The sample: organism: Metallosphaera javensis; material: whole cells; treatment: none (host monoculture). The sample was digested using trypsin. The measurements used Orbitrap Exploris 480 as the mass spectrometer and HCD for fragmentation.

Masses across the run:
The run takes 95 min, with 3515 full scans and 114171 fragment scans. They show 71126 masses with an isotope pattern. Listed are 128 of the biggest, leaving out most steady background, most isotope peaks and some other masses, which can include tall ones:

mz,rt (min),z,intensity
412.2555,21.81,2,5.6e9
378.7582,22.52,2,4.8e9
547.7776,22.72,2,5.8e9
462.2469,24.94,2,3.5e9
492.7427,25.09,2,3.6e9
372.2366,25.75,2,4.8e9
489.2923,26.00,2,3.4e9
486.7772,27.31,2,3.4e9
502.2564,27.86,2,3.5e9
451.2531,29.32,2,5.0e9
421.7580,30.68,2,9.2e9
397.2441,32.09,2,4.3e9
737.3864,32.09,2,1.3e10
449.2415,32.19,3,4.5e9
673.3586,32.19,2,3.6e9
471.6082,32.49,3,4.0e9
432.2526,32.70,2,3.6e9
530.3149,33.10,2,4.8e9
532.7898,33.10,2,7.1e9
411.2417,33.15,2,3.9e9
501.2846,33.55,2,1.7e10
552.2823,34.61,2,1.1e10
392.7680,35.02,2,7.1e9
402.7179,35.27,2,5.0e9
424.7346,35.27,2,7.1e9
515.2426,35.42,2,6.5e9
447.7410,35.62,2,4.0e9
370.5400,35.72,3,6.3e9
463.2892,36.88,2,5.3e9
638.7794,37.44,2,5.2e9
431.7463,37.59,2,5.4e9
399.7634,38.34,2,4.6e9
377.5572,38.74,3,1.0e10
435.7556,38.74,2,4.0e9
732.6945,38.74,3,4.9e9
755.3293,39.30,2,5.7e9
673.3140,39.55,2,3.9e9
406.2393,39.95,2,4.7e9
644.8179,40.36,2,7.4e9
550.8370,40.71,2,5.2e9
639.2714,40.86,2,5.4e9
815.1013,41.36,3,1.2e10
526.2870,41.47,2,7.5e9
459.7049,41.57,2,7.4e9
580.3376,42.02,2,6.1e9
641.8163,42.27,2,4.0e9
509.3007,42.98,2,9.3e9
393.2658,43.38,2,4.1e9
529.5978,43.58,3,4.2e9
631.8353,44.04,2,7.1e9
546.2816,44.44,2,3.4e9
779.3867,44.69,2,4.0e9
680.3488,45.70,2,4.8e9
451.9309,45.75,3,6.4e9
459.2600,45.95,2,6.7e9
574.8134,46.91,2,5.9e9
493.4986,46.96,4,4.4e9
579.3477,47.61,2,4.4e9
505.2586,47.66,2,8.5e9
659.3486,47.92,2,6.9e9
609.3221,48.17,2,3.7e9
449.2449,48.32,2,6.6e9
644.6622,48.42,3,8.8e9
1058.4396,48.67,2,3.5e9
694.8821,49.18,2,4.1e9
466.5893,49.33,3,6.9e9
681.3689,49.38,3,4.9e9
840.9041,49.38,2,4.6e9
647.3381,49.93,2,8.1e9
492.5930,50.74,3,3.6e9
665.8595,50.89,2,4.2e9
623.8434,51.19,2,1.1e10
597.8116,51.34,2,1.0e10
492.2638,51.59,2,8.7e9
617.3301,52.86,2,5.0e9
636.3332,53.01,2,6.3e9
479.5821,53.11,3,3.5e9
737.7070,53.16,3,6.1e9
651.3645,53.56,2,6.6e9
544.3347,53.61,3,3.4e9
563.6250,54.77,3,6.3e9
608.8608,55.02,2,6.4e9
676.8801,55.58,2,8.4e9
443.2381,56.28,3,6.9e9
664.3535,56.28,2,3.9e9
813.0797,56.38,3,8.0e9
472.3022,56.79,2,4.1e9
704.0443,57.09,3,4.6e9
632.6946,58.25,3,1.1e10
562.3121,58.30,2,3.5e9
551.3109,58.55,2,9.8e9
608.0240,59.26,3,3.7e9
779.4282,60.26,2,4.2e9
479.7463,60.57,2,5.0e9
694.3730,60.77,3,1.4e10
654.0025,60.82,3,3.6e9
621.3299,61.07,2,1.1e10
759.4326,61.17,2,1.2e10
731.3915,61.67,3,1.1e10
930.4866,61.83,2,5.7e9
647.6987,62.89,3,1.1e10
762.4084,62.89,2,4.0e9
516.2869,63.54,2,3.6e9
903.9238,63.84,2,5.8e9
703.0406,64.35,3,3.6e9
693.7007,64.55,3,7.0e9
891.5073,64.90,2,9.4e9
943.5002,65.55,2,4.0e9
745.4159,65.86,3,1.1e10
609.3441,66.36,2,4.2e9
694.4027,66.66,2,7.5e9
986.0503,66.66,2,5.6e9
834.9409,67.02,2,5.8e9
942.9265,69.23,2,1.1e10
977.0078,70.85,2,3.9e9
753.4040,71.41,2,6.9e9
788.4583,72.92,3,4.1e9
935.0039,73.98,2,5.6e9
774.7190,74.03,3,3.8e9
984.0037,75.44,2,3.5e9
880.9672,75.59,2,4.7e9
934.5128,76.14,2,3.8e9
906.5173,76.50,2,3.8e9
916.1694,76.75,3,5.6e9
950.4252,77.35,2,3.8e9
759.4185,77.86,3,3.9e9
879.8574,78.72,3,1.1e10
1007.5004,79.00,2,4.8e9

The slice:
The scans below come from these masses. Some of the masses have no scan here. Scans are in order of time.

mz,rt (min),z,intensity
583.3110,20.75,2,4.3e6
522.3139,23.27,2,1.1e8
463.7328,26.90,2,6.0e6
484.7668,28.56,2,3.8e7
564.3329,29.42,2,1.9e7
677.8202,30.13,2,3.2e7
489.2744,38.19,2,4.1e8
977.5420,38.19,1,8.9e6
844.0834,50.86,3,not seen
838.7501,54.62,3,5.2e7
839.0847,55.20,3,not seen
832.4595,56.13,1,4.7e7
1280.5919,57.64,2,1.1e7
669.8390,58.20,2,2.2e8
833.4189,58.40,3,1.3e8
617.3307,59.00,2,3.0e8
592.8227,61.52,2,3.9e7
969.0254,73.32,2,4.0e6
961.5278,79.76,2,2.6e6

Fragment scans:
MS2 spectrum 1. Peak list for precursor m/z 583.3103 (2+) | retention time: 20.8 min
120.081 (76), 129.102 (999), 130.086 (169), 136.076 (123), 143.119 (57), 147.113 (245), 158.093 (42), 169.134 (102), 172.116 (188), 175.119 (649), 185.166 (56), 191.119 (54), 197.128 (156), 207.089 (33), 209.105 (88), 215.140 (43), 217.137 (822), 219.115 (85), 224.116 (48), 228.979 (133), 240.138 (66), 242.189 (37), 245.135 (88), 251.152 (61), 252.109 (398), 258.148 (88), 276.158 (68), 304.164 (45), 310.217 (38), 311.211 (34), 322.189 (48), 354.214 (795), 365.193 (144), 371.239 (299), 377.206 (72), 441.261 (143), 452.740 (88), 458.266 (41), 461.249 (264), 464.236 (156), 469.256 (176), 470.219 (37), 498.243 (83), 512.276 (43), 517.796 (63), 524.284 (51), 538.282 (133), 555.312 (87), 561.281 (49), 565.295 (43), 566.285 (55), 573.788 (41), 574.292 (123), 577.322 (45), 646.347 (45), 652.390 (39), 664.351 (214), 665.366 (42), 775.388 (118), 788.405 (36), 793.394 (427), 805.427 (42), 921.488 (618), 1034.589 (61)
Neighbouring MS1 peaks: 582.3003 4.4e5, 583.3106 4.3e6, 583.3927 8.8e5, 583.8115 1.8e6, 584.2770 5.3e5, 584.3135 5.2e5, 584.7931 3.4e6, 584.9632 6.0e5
Peaks accounted for: y1+ +K at 147.113, y2+ +E at 276.158, y3+ +T at 377.206, y4+ +S at 464.236, y5+ +I at 577.322, y6+ +S at 664.351, y7+ +E at 793.394, y8+ +K at 921.488, y8++ at 461.249, y9+ +I at 1034.589, y9++ at 517.796, b2+ +MI at 245.135, y1-H2O+ at 129.102, y1-NH3+ at 130.086, y2-H2O+ at 258.148, y6-H2O+ at 646.347, y7-H2O+ at 775.388, y8-NH3++ at 452.740, a2+ at 217.137, int. IKES at 458.266
Suggested sequence: MIKESISTEK (99%)

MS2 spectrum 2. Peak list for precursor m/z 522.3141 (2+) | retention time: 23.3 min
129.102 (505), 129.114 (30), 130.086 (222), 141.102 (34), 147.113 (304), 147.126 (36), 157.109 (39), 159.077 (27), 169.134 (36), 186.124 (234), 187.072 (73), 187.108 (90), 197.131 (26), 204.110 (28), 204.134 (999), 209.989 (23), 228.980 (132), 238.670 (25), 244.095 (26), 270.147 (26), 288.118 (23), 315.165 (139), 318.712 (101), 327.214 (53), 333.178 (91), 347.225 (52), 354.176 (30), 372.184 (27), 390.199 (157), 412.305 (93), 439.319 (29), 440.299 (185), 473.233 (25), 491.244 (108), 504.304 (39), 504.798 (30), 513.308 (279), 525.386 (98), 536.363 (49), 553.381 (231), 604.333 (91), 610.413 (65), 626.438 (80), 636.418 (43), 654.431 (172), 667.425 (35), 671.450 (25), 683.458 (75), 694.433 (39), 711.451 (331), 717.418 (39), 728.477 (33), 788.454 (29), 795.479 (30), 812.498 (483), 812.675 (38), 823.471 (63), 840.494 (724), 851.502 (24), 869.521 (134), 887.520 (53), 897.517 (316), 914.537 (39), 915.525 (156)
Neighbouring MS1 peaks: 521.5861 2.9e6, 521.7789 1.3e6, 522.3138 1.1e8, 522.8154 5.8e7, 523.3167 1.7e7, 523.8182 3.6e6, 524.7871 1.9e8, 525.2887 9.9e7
Peaks accounted for: y1+ +K at 147.113, y2+ +G at 204.134, y3+ +E at 333.178, y4+ +G at 390.199, y5+ +T at 491.244, y6+ +L at 604.333, y7+ +I at 717.418, y8+ +A at 788.454, y9+ +V at 887.520, b3+ +RVA at 327.214, b4+ +I at 440.299, b5+ +L at 553.381, b6+ +T at 654.431, b7+ +G at 711.451, b8+ +E at 840.494, b9+ +G at 897.517, y1-H2O+ at 129.102, y1-NH3+ at 130.086, y2-H2O+ at 186.124, y2-NH3+ at 187.108, y3-H2O+ at 315.165, y4-H2O+ at 372.184, y5-H2O+ at 473.233, b6-H2O+ at 636.418, b6-H2O++ at 318.712, b7-H2O++ at 347.225, b8-NH3+ at 823.471, a1+ at 129.114, a4+ at 412.305, a5+ at 525.386, a6+ at 626.438, a7+ at 683.458, a8+ at 812.498, a9+ at 869.521, precursor-H2O++ at 513.308, int. TG at 159.077, int. GE at 187.072, int. GEG at 244.095, int. TGE at 288.118
Suggested sequence: RVAILTGEGK (99%)

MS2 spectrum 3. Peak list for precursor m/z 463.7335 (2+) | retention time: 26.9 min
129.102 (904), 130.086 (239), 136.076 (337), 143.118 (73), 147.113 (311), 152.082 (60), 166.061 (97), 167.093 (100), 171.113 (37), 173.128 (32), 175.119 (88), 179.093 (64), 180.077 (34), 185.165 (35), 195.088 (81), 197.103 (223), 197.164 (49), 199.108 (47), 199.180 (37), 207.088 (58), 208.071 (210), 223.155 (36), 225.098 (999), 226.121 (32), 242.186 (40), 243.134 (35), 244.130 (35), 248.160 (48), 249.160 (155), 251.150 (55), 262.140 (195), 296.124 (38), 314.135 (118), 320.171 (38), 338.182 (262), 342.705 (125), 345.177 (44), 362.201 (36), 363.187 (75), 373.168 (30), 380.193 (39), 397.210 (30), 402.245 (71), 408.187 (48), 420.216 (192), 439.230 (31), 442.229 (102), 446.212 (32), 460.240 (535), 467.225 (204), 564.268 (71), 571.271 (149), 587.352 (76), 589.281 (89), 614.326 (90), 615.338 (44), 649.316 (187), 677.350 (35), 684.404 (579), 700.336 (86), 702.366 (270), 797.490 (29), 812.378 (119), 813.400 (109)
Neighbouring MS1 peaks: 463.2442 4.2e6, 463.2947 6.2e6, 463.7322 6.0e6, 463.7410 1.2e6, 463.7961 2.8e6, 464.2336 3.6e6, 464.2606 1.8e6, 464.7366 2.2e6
Peaks accounted for: y1+ +K at 147.113, y2+ +D at 262.140, y3+ +T at 363.187, y4+ +P at 460.240, y5+ +E at 589.281, y6+ +L at 702.366, y7++ +H at 420.216, b2+ +SH at 225.098, b3+ +L at 338.182, b4+ +E at 467.225, y1-H2O+ at 129.102, y1-NH3+ at 130.086, y2-H2O+ at 244.130, y3-H2O+ at 345.177, y4-H2O+ at 442.229, y5-H2O+ at 571.271, b2-H2O+ at 207.088, b3-H2O+ at 320.171, a2+ at 197.103, a4+ at 439.230, int. PT-CO at 171.113, int. PT at 199.108, int. HL-CO at 223.155, int. LE at 243.134, int. HL at 251.150, int. PTD-H2O at 296.124, int. PTD at 314.135, int. HLE at 380.193
Suggested sequence: SHLEPTDK (99%)

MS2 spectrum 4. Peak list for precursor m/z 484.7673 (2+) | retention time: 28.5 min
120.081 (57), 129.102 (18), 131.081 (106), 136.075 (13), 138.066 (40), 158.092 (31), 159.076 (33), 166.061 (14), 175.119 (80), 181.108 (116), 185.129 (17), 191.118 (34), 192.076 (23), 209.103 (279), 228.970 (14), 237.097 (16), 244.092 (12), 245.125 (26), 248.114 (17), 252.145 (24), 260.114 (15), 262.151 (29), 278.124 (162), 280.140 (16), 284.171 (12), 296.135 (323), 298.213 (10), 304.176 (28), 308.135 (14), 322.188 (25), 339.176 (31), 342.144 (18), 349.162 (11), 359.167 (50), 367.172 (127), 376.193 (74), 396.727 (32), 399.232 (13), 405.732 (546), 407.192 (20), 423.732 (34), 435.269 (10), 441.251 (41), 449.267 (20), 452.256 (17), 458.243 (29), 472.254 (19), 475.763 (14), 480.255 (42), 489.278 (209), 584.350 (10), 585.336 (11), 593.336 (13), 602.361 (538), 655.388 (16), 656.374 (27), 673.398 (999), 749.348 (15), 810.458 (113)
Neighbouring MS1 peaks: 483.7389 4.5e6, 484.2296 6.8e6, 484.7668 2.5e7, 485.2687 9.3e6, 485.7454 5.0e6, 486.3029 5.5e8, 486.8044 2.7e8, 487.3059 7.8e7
Peaks accounted for: y1+ +R at 175.119, y2+ +S at 262.151, y3+ +N at 376.193, y4+ +L at 489.278, y5+ +L at 602.361, y6+ +A at 673.398, y7+ +H at 810.458, y7++ at 405.732, y8++ +A at 441.251, b2+ +SA at 159.076, b3+ +H at 296.135, b4+ +A at 367.172, b5+ +L at 480.255, b6+ +L at 593.336, y1-NH3+ at 158.092, y2-NH3+ at 245.125, y3-NH3+ at 359.167, y4-NH3+ at 472.254, y5-H2O+ at 584.350, y5-NH3+ at 585.336, y6-H2O+ at 655.388, y6-NH3+ at 656.374, y7-H2O++ at 396.727, b3-H2O+ at 278.124, b4-H2O+ at 349.162, a2+ at 131.081, a4+ at 339.176, precursor-H2O++ at 475.763, int. AH-CO at 181.108, int. AL at 185.129, int. AH at 209.103, int. AHA at 280.140, int. ALL at 298.213, int. HAL at 322.188, int. HALL at 435.269
Suggested sequence: SAHALLNSR (80%) or SAHAILNSR (15%)
These differ only by I and L, which have the same mass.

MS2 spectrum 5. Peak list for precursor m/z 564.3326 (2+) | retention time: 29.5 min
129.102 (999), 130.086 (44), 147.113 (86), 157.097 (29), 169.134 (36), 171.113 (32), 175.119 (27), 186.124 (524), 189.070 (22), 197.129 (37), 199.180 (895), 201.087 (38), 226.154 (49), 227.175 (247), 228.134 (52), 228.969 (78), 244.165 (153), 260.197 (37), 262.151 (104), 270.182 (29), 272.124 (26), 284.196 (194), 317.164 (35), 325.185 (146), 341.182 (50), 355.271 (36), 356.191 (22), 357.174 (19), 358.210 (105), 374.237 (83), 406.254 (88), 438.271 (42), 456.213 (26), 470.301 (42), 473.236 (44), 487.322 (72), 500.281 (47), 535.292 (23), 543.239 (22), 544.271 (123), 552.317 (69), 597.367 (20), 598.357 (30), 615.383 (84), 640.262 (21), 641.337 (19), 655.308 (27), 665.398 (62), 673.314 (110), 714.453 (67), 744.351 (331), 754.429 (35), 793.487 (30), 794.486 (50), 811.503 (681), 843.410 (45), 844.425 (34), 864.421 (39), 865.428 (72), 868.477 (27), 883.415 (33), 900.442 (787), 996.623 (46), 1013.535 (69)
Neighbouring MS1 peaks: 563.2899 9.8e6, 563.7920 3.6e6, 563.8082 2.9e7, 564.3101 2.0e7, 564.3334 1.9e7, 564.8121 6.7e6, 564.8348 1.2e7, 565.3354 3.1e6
Peaks accounted for: y1+ +K at 147.113, y2+ +L at 260.197, y3+ +N at 374.237, y4+ +I at 487.322, y5+ +Q at 615.383, y6+ +V at 714.453, y7+ +P at 811.503, y7++ at 406.254, y8++ +K at 470.301, y9+ +G at 996.623, b2+ +MG at 189.070, b3+ +K at 317.164, b6+ +PVQ at 641.337, b7+ +I at 754.429, b8+ +N at 868.477, y1-H2O+ at 129.102, y1-NH3+ at 130.086, y5-NH3+ at 598.357, y7-NH3+ at 794.486, int. PVQ at 325.185, int. QIN at 356.191, int. PVQI at 438.271, int. PVQIN at 552.317, int. PVQINL at 665.398
Suggested sequence: MGKPVQINLK (99%)

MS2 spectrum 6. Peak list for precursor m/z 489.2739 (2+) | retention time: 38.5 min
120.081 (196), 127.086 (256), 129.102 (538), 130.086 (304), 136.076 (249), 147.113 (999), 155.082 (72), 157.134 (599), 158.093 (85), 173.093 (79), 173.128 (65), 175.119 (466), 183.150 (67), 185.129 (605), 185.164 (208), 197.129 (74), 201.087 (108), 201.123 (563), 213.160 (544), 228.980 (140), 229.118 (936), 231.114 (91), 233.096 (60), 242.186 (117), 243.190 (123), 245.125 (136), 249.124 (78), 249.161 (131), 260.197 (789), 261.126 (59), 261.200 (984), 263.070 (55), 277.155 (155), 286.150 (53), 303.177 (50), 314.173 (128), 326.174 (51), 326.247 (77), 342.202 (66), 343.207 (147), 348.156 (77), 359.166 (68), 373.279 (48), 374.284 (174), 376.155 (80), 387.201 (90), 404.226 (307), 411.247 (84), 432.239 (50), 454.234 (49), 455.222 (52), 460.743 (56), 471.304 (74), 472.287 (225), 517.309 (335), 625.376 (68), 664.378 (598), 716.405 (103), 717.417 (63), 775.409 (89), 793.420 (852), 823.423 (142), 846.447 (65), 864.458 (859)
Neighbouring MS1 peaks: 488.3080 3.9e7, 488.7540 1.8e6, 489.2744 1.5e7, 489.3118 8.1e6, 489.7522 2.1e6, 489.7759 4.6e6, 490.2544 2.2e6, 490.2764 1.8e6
Peaks accounted for: y1+ +R at 175.119, y2+ +Q at 303.177, y3+ +T at 404.226, y4+ +L at 517.309, y5+ +F at 664.378, y6+ +E at 793.420, y7+ +A at 864.458, b2+ +IA at 185.129, b3+ +E at 314.173, y1-NH3+ at 158.093, y2-NH3+ at 286.150, y3-NH3+ at 387.201, y6-H2O+ at 775.409, y7-H2O+ at 846.447, a2+ at 157.134, int. AEF at 348.156, imm(F) at 120.081
Suggested sequence: IAEFLTQR (99%)

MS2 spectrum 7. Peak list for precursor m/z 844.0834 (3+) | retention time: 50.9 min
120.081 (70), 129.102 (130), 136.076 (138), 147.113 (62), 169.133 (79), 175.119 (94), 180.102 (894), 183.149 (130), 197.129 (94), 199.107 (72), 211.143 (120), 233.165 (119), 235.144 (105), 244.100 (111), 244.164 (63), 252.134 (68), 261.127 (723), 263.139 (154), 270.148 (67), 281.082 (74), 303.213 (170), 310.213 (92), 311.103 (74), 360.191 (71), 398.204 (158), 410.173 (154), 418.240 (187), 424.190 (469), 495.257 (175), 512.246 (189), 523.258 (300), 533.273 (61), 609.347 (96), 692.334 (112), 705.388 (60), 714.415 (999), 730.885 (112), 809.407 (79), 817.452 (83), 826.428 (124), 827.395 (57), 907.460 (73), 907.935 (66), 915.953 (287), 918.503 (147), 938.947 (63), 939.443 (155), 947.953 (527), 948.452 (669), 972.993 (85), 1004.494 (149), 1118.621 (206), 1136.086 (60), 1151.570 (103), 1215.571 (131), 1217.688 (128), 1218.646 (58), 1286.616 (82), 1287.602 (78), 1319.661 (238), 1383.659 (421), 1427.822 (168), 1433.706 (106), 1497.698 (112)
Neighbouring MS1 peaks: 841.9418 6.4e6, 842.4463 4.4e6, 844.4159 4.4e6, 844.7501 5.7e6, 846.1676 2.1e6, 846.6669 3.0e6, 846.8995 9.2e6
Peaks accounted for: y1+ +K at 147.113, y2+ +R at 303.213, y3+ +D at 418.240, y4+ +D at 533.273, y6+ +YL at 809.407, y10+ at 1215.571, y11+ +A at 1286.616, y12+ +P at 1383.659, y12++ at 692.334, y13+ +N at 1497.698, y17++ at 947.953, y18++ +I at 1004.494, b2+ +LM(ox) at 261.127, b3+ +Y at 424.190, b4+ +V at 523.258, y1-H2O+ at 129.102, y10-CH4SO+ at 1151.570, y12-CH4SO+ at 1319.661, y13-CH4SO+ at 1433.706, y17-CH4SO++ at 915.953, y17-H2O++ at 938.947, y17-NH3++ at 939.443, b2-CH4SO+ at 197.129, b3-CH4SO+ at 360.191, int. VIP at 310.213, int. PTAQ at 398.204, int. M(ox)YV at 410.173, int. PTAQN at 512.246, imm(Y) at 136.076, y17++ 13C at 948.452
Suggested sequence: LM(ox)YVIPTAQNPAGTTM(ox)YLDDRK (99%)

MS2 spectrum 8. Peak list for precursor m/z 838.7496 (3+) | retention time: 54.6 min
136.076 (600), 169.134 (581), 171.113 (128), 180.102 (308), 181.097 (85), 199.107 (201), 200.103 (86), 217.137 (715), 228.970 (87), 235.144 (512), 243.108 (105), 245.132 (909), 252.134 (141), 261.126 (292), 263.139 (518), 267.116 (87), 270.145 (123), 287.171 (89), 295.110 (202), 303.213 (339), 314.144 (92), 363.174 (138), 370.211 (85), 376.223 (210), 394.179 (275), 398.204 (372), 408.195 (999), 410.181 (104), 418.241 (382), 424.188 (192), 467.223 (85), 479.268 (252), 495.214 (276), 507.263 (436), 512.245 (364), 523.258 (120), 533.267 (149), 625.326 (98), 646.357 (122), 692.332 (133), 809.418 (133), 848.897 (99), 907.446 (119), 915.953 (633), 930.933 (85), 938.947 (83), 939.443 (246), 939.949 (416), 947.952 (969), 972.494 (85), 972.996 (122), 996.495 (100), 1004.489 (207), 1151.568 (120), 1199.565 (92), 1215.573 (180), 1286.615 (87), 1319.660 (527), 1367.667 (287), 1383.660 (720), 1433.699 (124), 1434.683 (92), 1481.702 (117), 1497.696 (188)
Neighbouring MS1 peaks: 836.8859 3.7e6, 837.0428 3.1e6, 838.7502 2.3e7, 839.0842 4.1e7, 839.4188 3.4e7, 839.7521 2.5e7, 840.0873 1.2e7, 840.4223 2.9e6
Compared with scan 7, the neutral mass is about 16.00 Da lighter. Recurring here: scan 7's y6+, y10+, y11+, y12+, y12++, y13+, y17++ and y18++. Moved by the same mass: scan 7's b2+ to 245.132, b3+ to 408.195, b4+ to 507.263.
Peaks accounted for: y2+ +RK at 303.213, y3+ +D at 418.241, y4+ +D at 533.267, y5+ +L at 646.357, y6+ +Y at 809.418, y10+ at 1215.573, y11+ +A at 1286.615, y12+ +P at 1383.660, y12++ at 692.332, y13+ +N at 1497.696, y15++ +AQ at 848.897, y17++ +PT at 947.952, y18++ +I at 1004.489, b2+ +LM at 245.132, b3+ +Y at 408.195, b4+ +V at 507.263, y10-CH4SO+ at 1151.568, y12-CH4SO+ at 1319.660, y13-CH4SO+ at 1433.699, y17-CH4SO++ at 915.953, y17-H2O++ at 938.947, y18-CH4SO++ at 972.494, a2+ at 217.137, a4+ at 479.268, int. PT-CO at 171.113, int. PT-H2O at 181.097, int. PT at 199.107, int. AQ at 200.103, int. YV-CO at 235.144, int. QN at 243.108, int. PTA-H2O at 252.134, int. YV at 263.139, int. MY-CO at 267.116, int. PTA at 270.145, int. MY at 295.110, int. AQN at 314.144, int. YVI at 376.223, int. MYV at 394.179, int. PTAQ at 398.204, int. M(ox)YL at 424.188, int. PTAQN at 512.245, imm(Y) at 136.076, y18-CH4SO++ 13C at 972.996
Suggested sequence: LMYVIPTAQNPAGTTM(ox)YLDDRK (99%)

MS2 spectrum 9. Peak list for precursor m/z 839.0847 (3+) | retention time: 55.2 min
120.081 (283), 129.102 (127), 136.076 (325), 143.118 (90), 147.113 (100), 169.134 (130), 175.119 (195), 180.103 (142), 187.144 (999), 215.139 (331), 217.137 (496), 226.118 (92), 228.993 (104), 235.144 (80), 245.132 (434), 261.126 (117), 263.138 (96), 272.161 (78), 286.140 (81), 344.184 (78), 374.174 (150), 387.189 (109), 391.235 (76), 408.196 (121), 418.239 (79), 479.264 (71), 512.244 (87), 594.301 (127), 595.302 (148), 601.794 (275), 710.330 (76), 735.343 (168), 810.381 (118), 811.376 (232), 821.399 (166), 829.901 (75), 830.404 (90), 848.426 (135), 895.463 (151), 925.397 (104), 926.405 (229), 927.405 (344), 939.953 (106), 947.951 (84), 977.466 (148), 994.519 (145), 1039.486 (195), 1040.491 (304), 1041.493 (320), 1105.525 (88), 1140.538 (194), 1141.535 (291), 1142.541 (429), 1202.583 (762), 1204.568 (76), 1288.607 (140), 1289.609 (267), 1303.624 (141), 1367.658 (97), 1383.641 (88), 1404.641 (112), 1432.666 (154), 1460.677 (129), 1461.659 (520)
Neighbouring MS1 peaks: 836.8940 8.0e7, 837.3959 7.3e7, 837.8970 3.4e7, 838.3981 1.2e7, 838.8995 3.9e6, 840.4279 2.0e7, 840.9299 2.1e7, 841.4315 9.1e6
Peaks accounted for: y1+ +K at 147.113, y3+ +DR at 418.239, y8+ at 1041.493, y9+ +T at 1142.541, y12+ +PAG at 1367.658, y17++ at 947.951, b2+ +LM at 245.132, b3+ +Y at 408.196, y1-H2O+ at 129.102, y8-H2O++ at 512.244, a2+ at 217.137, int. PAG at 226.118, int. P(ox)TA at 286.140, imm(Y) at 136.076
Suggested sequence: LMYVIP(ox)TAQNPAGTTMYLDDRK picked at isotope +1 (30%) or LMYVIPTAQNPAGTTM(ox)YLDDRK picked at isotope +1 (20%) or LMYVIPTAQNP(ox)AGTTMYLDDRK picked at isotope +1 (10%) or other (40%)
Localization is not certain.

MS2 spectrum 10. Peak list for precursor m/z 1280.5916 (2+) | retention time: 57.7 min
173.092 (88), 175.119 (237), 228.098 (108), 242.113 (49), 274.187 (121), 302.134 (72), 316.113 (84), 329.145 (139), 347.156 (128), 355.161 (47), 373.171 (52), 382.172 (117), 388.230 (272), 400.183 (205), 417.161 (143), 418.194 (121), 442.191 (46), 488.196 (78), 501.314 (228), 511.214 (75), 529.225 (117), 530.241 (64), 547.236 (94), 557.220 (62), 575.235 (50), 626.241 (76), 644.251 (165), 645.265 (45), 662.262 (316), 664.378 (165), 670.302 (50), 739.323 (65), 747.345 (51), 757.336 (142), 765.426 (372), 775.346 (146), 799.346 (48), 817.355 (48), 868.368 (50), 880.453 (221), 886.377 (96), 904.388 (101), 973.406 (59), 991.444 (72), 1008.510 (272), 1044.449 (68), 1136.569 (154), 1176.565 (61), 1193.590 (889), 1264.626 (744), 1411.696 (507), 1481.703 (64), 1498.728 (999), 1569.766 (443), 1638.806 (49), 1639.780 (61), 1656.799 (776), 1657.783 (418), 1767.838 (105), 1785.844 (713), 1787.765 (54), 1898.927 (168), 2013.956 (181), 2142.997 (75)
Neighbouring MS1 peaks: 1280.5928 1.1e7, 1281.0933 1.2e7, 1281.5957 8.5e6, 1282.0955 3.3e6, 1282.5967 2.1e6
Peaks accounted for: y1+ +R at 175.119, y2+ +V at 274.187, y3+ +N at 388.230, y4+ +L at 501.314, y5+ +Y at 664.378, y6+ +T at 765.426, y7+ +D at 880.453, y8+ +Q at 1008.510, y9+ +Q at 1136.569, y10+ +G at 1193.590, y11+ +A at 1264.626, y12+ +F at 1411.696, y13+ +S at 1498.728, y14+ +A at 1569.766, y15+ +S at 1656.799, y16+ +E at 1785.844, y17+ +I at 1898.927, y18+ +D at 2013.956, y19+ +E at 2142.997, b4+ at 347.156, b5+ +A at 418.194, b6+ +E at 547.236, b7+ +D at 662.262, b8+ +I at 775.346, b9+ +E at 904.388, y10-NH3+ at 1176.565, y13-NH3+ at 1481.703, y15-NH3+ at 1639.780, y16-H2O+ at 1767.838, b3-H2O+ at 228.098, b4-H2O+ at 329.145, b5-H2O+ at 400.183, b6-H2O+ at 529.225, b7-H2O+ at 644.251, b8-H2O+ at 757.336, b9-H2O+ at 886.377, b10-H2O+ at 973.406, b11-H2O+ at 1044.449, int. AT at 173.092, int. TAE at 302.134, int. AED at 316.113, int. ATAE at 373.171, int. TAED at 417.161
Suggested sequence: SSATAEDIESASFAGQQDTYLNVR (99%)

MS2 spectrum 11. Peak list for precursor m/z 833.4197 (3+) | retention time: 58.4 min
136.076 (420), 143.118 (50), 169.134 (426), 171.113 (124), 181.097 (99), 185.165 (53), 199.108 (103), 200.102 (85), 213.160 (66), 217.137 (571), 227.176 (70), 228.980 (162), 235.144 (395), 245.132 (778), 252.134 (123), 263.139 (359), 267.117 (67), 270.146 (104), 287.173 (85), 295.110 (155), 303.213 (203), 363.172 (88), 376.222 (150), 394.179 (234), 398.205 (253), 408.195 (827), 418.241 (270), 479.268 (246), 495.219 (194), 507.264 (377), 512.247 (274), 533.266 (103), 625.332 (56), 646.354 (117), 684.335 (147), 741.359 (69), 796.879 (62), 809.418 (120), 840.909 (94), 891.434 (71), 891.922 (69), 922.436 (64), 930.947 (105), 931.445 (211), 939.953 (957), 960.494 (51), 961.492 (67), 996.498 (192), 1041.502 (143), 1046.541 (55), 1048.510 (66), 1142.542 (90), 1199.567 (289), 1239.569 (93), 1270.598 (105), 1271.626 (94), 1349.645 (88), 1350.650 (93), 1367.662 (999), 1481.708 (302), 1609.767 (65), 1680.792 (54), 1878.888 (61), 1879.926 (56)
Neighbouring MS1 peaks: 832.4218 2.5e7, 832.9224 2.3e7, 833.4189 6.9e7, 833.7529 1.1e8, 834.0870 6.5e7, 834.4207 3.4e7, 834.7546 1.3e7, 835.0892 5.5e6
Against scan 8, this peptide measures about 15.99 Da lighter. The peaks in common include that scan's b2+, b3+, b4+, y2+, y3+, y4+, y5+ and y6+. Shifted by that mass, divided by the ion's charge: scan 8's y10+ to 1199.567, y11+ to 1270.598, y12+ to 1367.662, y12++ to 684.335, y13+ to 1481.708.
Peaks accounted for: y2+ +RK at 303.213, y3+ +D at 418.241, y4+ +D at 533.266, y5+ +L at 646.354, y6+ +Y at 809.418, y8+ +TM at 1041.502, y9+ +T at 1142.542, y10+ +G at 1199.567, y11+ +A at 1270.598, y12+ +P at 1367.662, y12++ at 684.335, y13+ +N at 1481.708, y13++ at 741.359, y14+ +Q at 1609.767, y15+ +A at 1680.792, y15++ at 840.909, y16++ +T at 891.434, y17+ +P at 1878.888, y17++ at 939.953, y18++ +I at 996.498, b2+ +LM at 245.132, b3+ +Y at 408.195, b4+ +V at 507.264, y7-H2O+ at 922.436, y8-H2O++ at 512.247, y12-H2O+ at 1349.645, y12-NH3+ at 1350.650, y14-NH3++ at 796.879, y17-H2O++ at 930.947, y17-NH3++ at 931.445, a2+ at 217.137, a4+ at 479.268, int. PT-CO at 171.113, int. PT-H2O at 181.097, int. VI-CO at 185.165, int. PT at 199.108, int. AQ at 200.102, int. VI at 213.160, int. YV-CO at 235.144, int. PTA-H2O at 252.134, int. YV at 263.139, int. MY-CO at 267.117, int. PTA at 270.146, int. MY at 295.110, int. YVI at 376.222, int. MYV at 394.179, int. PTAQ at 398.205, imm(Y) at 136.076
Suggested sequence: LMYVIPTAQNPAGTTMYLDDRK (99%)

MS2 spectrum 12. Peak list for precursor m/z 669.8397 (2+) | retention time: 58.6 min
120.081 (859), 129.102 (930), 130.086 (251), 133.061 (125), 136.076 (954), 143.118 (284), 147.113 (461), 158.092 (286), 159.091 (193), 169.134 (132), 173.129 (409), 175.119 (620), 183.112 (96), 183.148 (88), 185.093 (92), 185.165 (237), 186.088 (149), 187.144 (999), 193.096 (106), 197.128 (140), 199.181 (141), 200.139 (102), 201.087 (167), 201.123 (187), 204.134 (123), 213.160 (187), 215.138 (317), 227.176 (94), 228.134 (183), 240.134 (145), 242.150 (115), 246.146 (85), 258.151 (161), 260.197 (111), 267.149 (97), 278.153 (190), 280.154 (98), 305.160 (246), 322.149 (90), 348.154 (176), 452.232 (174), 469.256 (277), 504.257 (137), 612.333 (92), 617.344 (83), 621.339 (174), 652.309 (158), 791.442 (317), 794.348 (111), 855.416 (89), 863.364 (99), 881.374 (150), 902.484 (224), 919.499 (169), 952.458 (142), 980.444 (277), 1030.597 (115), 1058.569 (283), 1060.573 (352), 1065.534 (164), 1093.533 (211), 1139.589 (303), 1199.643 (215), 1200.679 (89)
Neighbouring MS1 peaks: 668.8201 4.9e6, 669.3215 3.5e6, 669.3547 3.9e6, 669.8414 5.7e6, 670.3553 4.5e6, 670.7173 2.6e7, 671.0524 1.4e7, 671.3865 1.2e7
Peaks accounted for: y1+ +N at 133.061, y2+ +I at 246.146, b6+ at 794.348, b7+ +S at 881.374, b8+ +V at 980.444, b9+ +I at 1093.533, y2-H2O+ at 228.134, b7-H2O+ at 863.364, a8+ at 952.458, a9+ at 1065.534, imm(Y) at 136.076
Suggested sequence: RYMDIDSVIIN (75%) or other (25%)

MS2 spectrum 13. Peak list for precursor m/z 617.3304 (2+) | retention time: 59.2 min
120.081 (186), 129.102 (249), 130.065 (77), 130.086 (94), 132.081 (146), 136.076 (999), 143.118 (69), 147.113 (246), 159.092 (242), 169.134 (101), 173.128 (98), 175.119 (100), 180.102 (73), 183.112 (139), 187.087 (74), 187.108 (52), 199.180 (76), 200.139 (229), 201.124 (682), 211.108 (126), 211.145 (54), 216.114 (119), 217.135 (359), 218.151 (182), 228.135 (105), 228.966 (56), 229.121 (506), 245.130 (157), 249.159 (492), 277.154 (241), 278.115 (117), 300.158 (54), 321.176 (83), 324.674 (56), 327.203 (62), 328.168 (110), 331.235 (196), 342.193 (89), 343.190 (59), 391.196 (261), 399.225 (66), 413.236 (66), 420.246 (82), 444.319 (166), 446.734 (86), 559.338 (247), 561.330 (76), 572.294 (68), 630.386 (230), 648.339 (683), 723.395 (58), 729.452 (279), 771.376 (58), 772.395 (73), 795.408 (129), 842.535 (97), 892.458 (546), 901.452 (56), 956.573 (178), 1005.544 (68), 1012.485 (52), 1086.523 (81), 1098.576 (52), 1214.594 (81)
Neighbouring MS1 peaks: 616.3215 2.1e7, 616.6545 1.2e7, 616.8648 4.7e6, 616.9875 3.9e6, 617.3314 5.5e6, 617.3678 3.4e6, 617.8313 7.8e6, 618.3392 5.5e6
Peaks accounted for: y1+ +K at 147.113, y3+ +SS at 321.176, y4+ +V at 420.246, y6+ +PM at 648.339, y6++ at 324.674, y7+ +F at 795.408, y8+ +P at 892.458, y8++ at 446.734, y9+ +I at 1005.544, b2+ +EV at 229.121, y1-H2O+ at 129.102, y1-NH3+ at 130.086, b2-H2O+ at 211.108, a2+ at 201.124, int. PMV at 328.168, int. PFPMV at 572.294, imm(F) at 120.081
Suggested sequence: EVIPFPMVSSK (99%)

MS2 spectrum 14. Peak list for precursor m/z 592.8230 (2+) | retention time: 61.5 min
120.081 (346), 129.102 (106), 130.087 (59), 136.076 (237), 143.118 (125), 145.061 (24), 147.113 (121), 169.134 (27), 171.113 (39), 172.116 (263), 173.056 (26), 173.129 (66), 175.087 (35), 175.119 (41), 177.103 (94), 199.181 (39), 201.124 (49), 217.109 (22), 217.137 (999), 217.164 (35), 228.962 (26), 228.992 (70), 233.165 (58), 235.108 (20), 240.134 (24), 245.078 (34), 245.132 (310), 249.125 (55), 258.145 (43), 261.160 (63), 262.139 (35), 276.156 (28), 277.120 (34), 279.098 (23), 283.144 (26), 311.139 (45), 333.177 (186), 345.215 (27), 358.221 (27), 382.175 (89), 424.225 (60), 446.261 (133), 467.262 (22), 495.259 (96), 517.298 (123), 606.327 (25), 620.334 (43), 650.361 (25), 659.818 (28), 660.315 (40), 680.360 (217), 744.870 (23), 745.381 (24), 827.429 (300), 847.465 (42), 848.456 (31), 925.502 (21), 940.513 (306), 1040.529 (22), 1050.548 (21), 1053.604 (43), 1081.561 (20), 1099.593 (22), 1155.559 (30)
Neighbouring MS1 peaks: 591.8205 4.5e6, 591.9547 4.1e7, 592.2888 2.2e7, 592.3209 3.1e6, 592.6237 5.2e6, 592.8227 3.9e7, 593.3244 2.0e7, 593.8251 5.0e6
Peaks accounted for: y1+ +K at 147.113, y2+ +E at 276.156, y3+ +G at 333.177, y4+ +I at 446.261, y5+ +A at 517.298, y6+ +Y at 680.360, y7+ +F at 827.429, y8+ +I at 940.513, y9+ +I at 1053.604, b2+ +MI at 245.132, y1-H2O+ at 129.102, y1-NH3+ at 130.087, y2-H2O+ at 258.145, a2+ at 217.137, int. IG-CO at 143.118, int. IG at 171.113, int. IF-CO at 233.165, int. YA at 235.108, int. IF at 261.160, int. FY-CO at 283.144, int. FY at 311.139, int. FYA at 382.175, int. IFY at 424.225, int. IFYA at 495.259, imm(F) at 120.081, imm(Y) at 136.076
Suggested sequence: MIIFYAIGEK (99%)

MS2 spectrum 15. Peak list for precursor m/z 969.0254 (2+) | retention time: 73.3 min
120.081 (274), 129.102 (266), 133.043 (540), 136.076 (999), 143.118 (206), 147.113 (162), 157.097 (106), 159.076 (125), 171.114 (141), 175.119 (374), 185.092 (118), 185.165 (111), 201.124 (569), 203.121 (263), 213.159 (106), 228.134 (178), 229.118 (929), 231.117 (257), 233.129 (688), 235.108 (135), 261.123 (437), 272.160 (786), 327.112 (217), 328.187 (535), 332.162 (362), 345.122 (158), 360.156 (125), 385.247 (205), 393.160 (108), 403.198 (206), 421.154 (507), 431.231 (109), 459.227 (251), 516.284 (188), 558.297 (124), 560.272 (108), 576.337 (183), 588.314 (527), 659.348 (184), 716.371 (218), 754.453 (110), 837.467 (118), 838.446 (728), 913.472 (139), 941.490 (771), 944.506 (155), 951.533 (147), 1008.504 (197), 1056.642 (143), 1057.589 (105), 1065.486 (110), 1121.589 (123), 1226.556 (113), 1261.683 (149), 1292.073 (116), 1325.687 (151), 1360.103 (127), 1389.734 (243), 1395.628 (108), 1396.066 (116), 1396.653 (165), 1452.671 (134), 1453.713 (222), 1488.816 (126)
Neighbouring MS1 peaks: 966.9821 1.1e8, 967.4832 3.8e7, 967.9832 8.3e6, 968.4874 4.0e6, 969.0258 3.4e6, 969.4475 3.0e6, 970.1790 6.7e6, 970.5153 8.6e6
Peaks accounted for: y1+ +K at 147.113, y6+ at 576.337, y10+ at 1008.504, y11+ +I at 1121.589, y13+ +GF at 1325.687, b2+ +SA at 159.076, b3+ +L at 272.160, b4+ +I at 385.247, y1-H2O+ at 129.102, y10-CH4SO+ at 944.506, y11-CH4SO+ at 1057.589, y13-CH4SO+ at 1261.683, y15-CH4SO+ at 1389.734, y16-CH4SO+ at 1488.816, imm(F) at 120.081
Suggested sequence: SALIVGAGFIGM(ox)EVGASLTK (90%)

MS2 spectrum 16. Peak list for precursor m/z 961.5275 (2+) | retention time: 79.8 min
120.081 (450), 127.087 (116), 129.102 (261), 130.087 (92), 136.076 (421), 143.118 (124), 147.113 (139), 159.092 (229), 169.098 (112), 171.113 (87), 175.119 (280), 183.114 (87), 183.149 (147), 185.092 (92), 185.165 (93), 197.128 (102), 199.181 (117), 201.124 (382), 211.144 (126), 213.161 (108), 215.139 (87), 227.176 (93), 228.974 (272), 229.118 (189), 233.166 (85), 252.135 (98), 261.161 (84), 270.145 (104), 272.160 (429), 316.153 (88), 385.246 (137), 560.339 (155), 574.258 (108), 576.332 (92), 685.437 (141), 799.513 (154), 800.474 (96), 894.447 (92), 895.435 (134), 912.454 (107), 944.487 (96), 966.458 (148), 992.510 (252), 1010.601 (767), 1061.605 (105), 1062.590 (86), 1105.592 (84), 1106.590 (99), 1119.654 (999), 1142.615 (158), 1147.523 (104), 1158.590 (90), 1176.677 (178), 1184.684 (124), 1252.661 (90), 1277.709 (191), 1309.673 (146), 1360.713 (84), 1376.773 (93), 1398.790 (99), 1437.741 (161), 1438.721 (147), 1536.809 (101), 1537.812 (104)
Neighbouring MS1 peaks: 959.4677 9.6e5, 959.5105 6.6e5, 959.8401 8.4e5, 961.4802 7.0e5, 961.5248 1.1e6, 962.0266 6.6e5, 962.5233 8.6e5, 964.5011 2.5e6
Peaks accounted for: y1+ +K at 147.113, y6+ at 576.332, y10+ at 992.510, y11+ +I at 1105.592, y12+ +F at 1252.661, y13+ +G at 1309.673, y15+ +GA at 1437.741, y16+ +V at 1536.809, b3+ +SAL at 272.160, b4+ +I at 385.246, y1-H2O+ at 129.102, y1-NH3+ at 130.087, imm(F) at 120.081, y11+ 13C at 1106.590, y16+ 13C at 1537.812
Suggested sequence: SALIVGAGFIGMEVGASLTK picked at isotope +1 (90%)

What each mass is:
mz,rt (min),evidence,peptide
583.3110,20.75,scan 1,MIKESISTEK
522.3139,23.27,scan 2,RVAILTGEGK
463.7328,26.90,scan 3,SHLEPTDK
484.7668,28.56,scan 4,SAHALLNSR (I or L uncertain)
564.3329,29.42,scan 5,MGKPVQINLK
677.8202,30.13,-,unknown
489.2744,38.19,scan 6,IAEFLTQR
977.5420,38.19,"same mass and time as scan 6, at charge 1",IAEFLTQR
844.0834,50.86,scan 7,LM(ox)YVIPTAQNPAGTTM(ox)YLDDRK
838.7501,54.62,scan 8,LMYVIPTAQNPAGTTM(ox)YLDDRK
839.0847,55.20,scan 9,LMYVIP(ox)TAQNPAGTTMYLDDRK picked at isotope +1 (only a guess)
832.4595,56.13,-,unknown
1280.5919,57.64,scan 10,SSATAEDIESASFAGQQDTYLNVR
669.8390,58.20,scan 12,RYMDIDSVIIN (uncertain)
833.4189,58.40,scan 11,LMYVIPTAQNPAGTTMYLDDRK
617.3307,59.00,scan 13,EVIPFPMVSSK
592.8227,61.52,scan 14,MIIFYAIGEK
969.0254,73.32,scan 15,SALIVGAGFIGM(ox)EVGASLTK
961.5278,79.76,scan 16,SALIVGAGFIGMEVGASLTK picked at isotope +1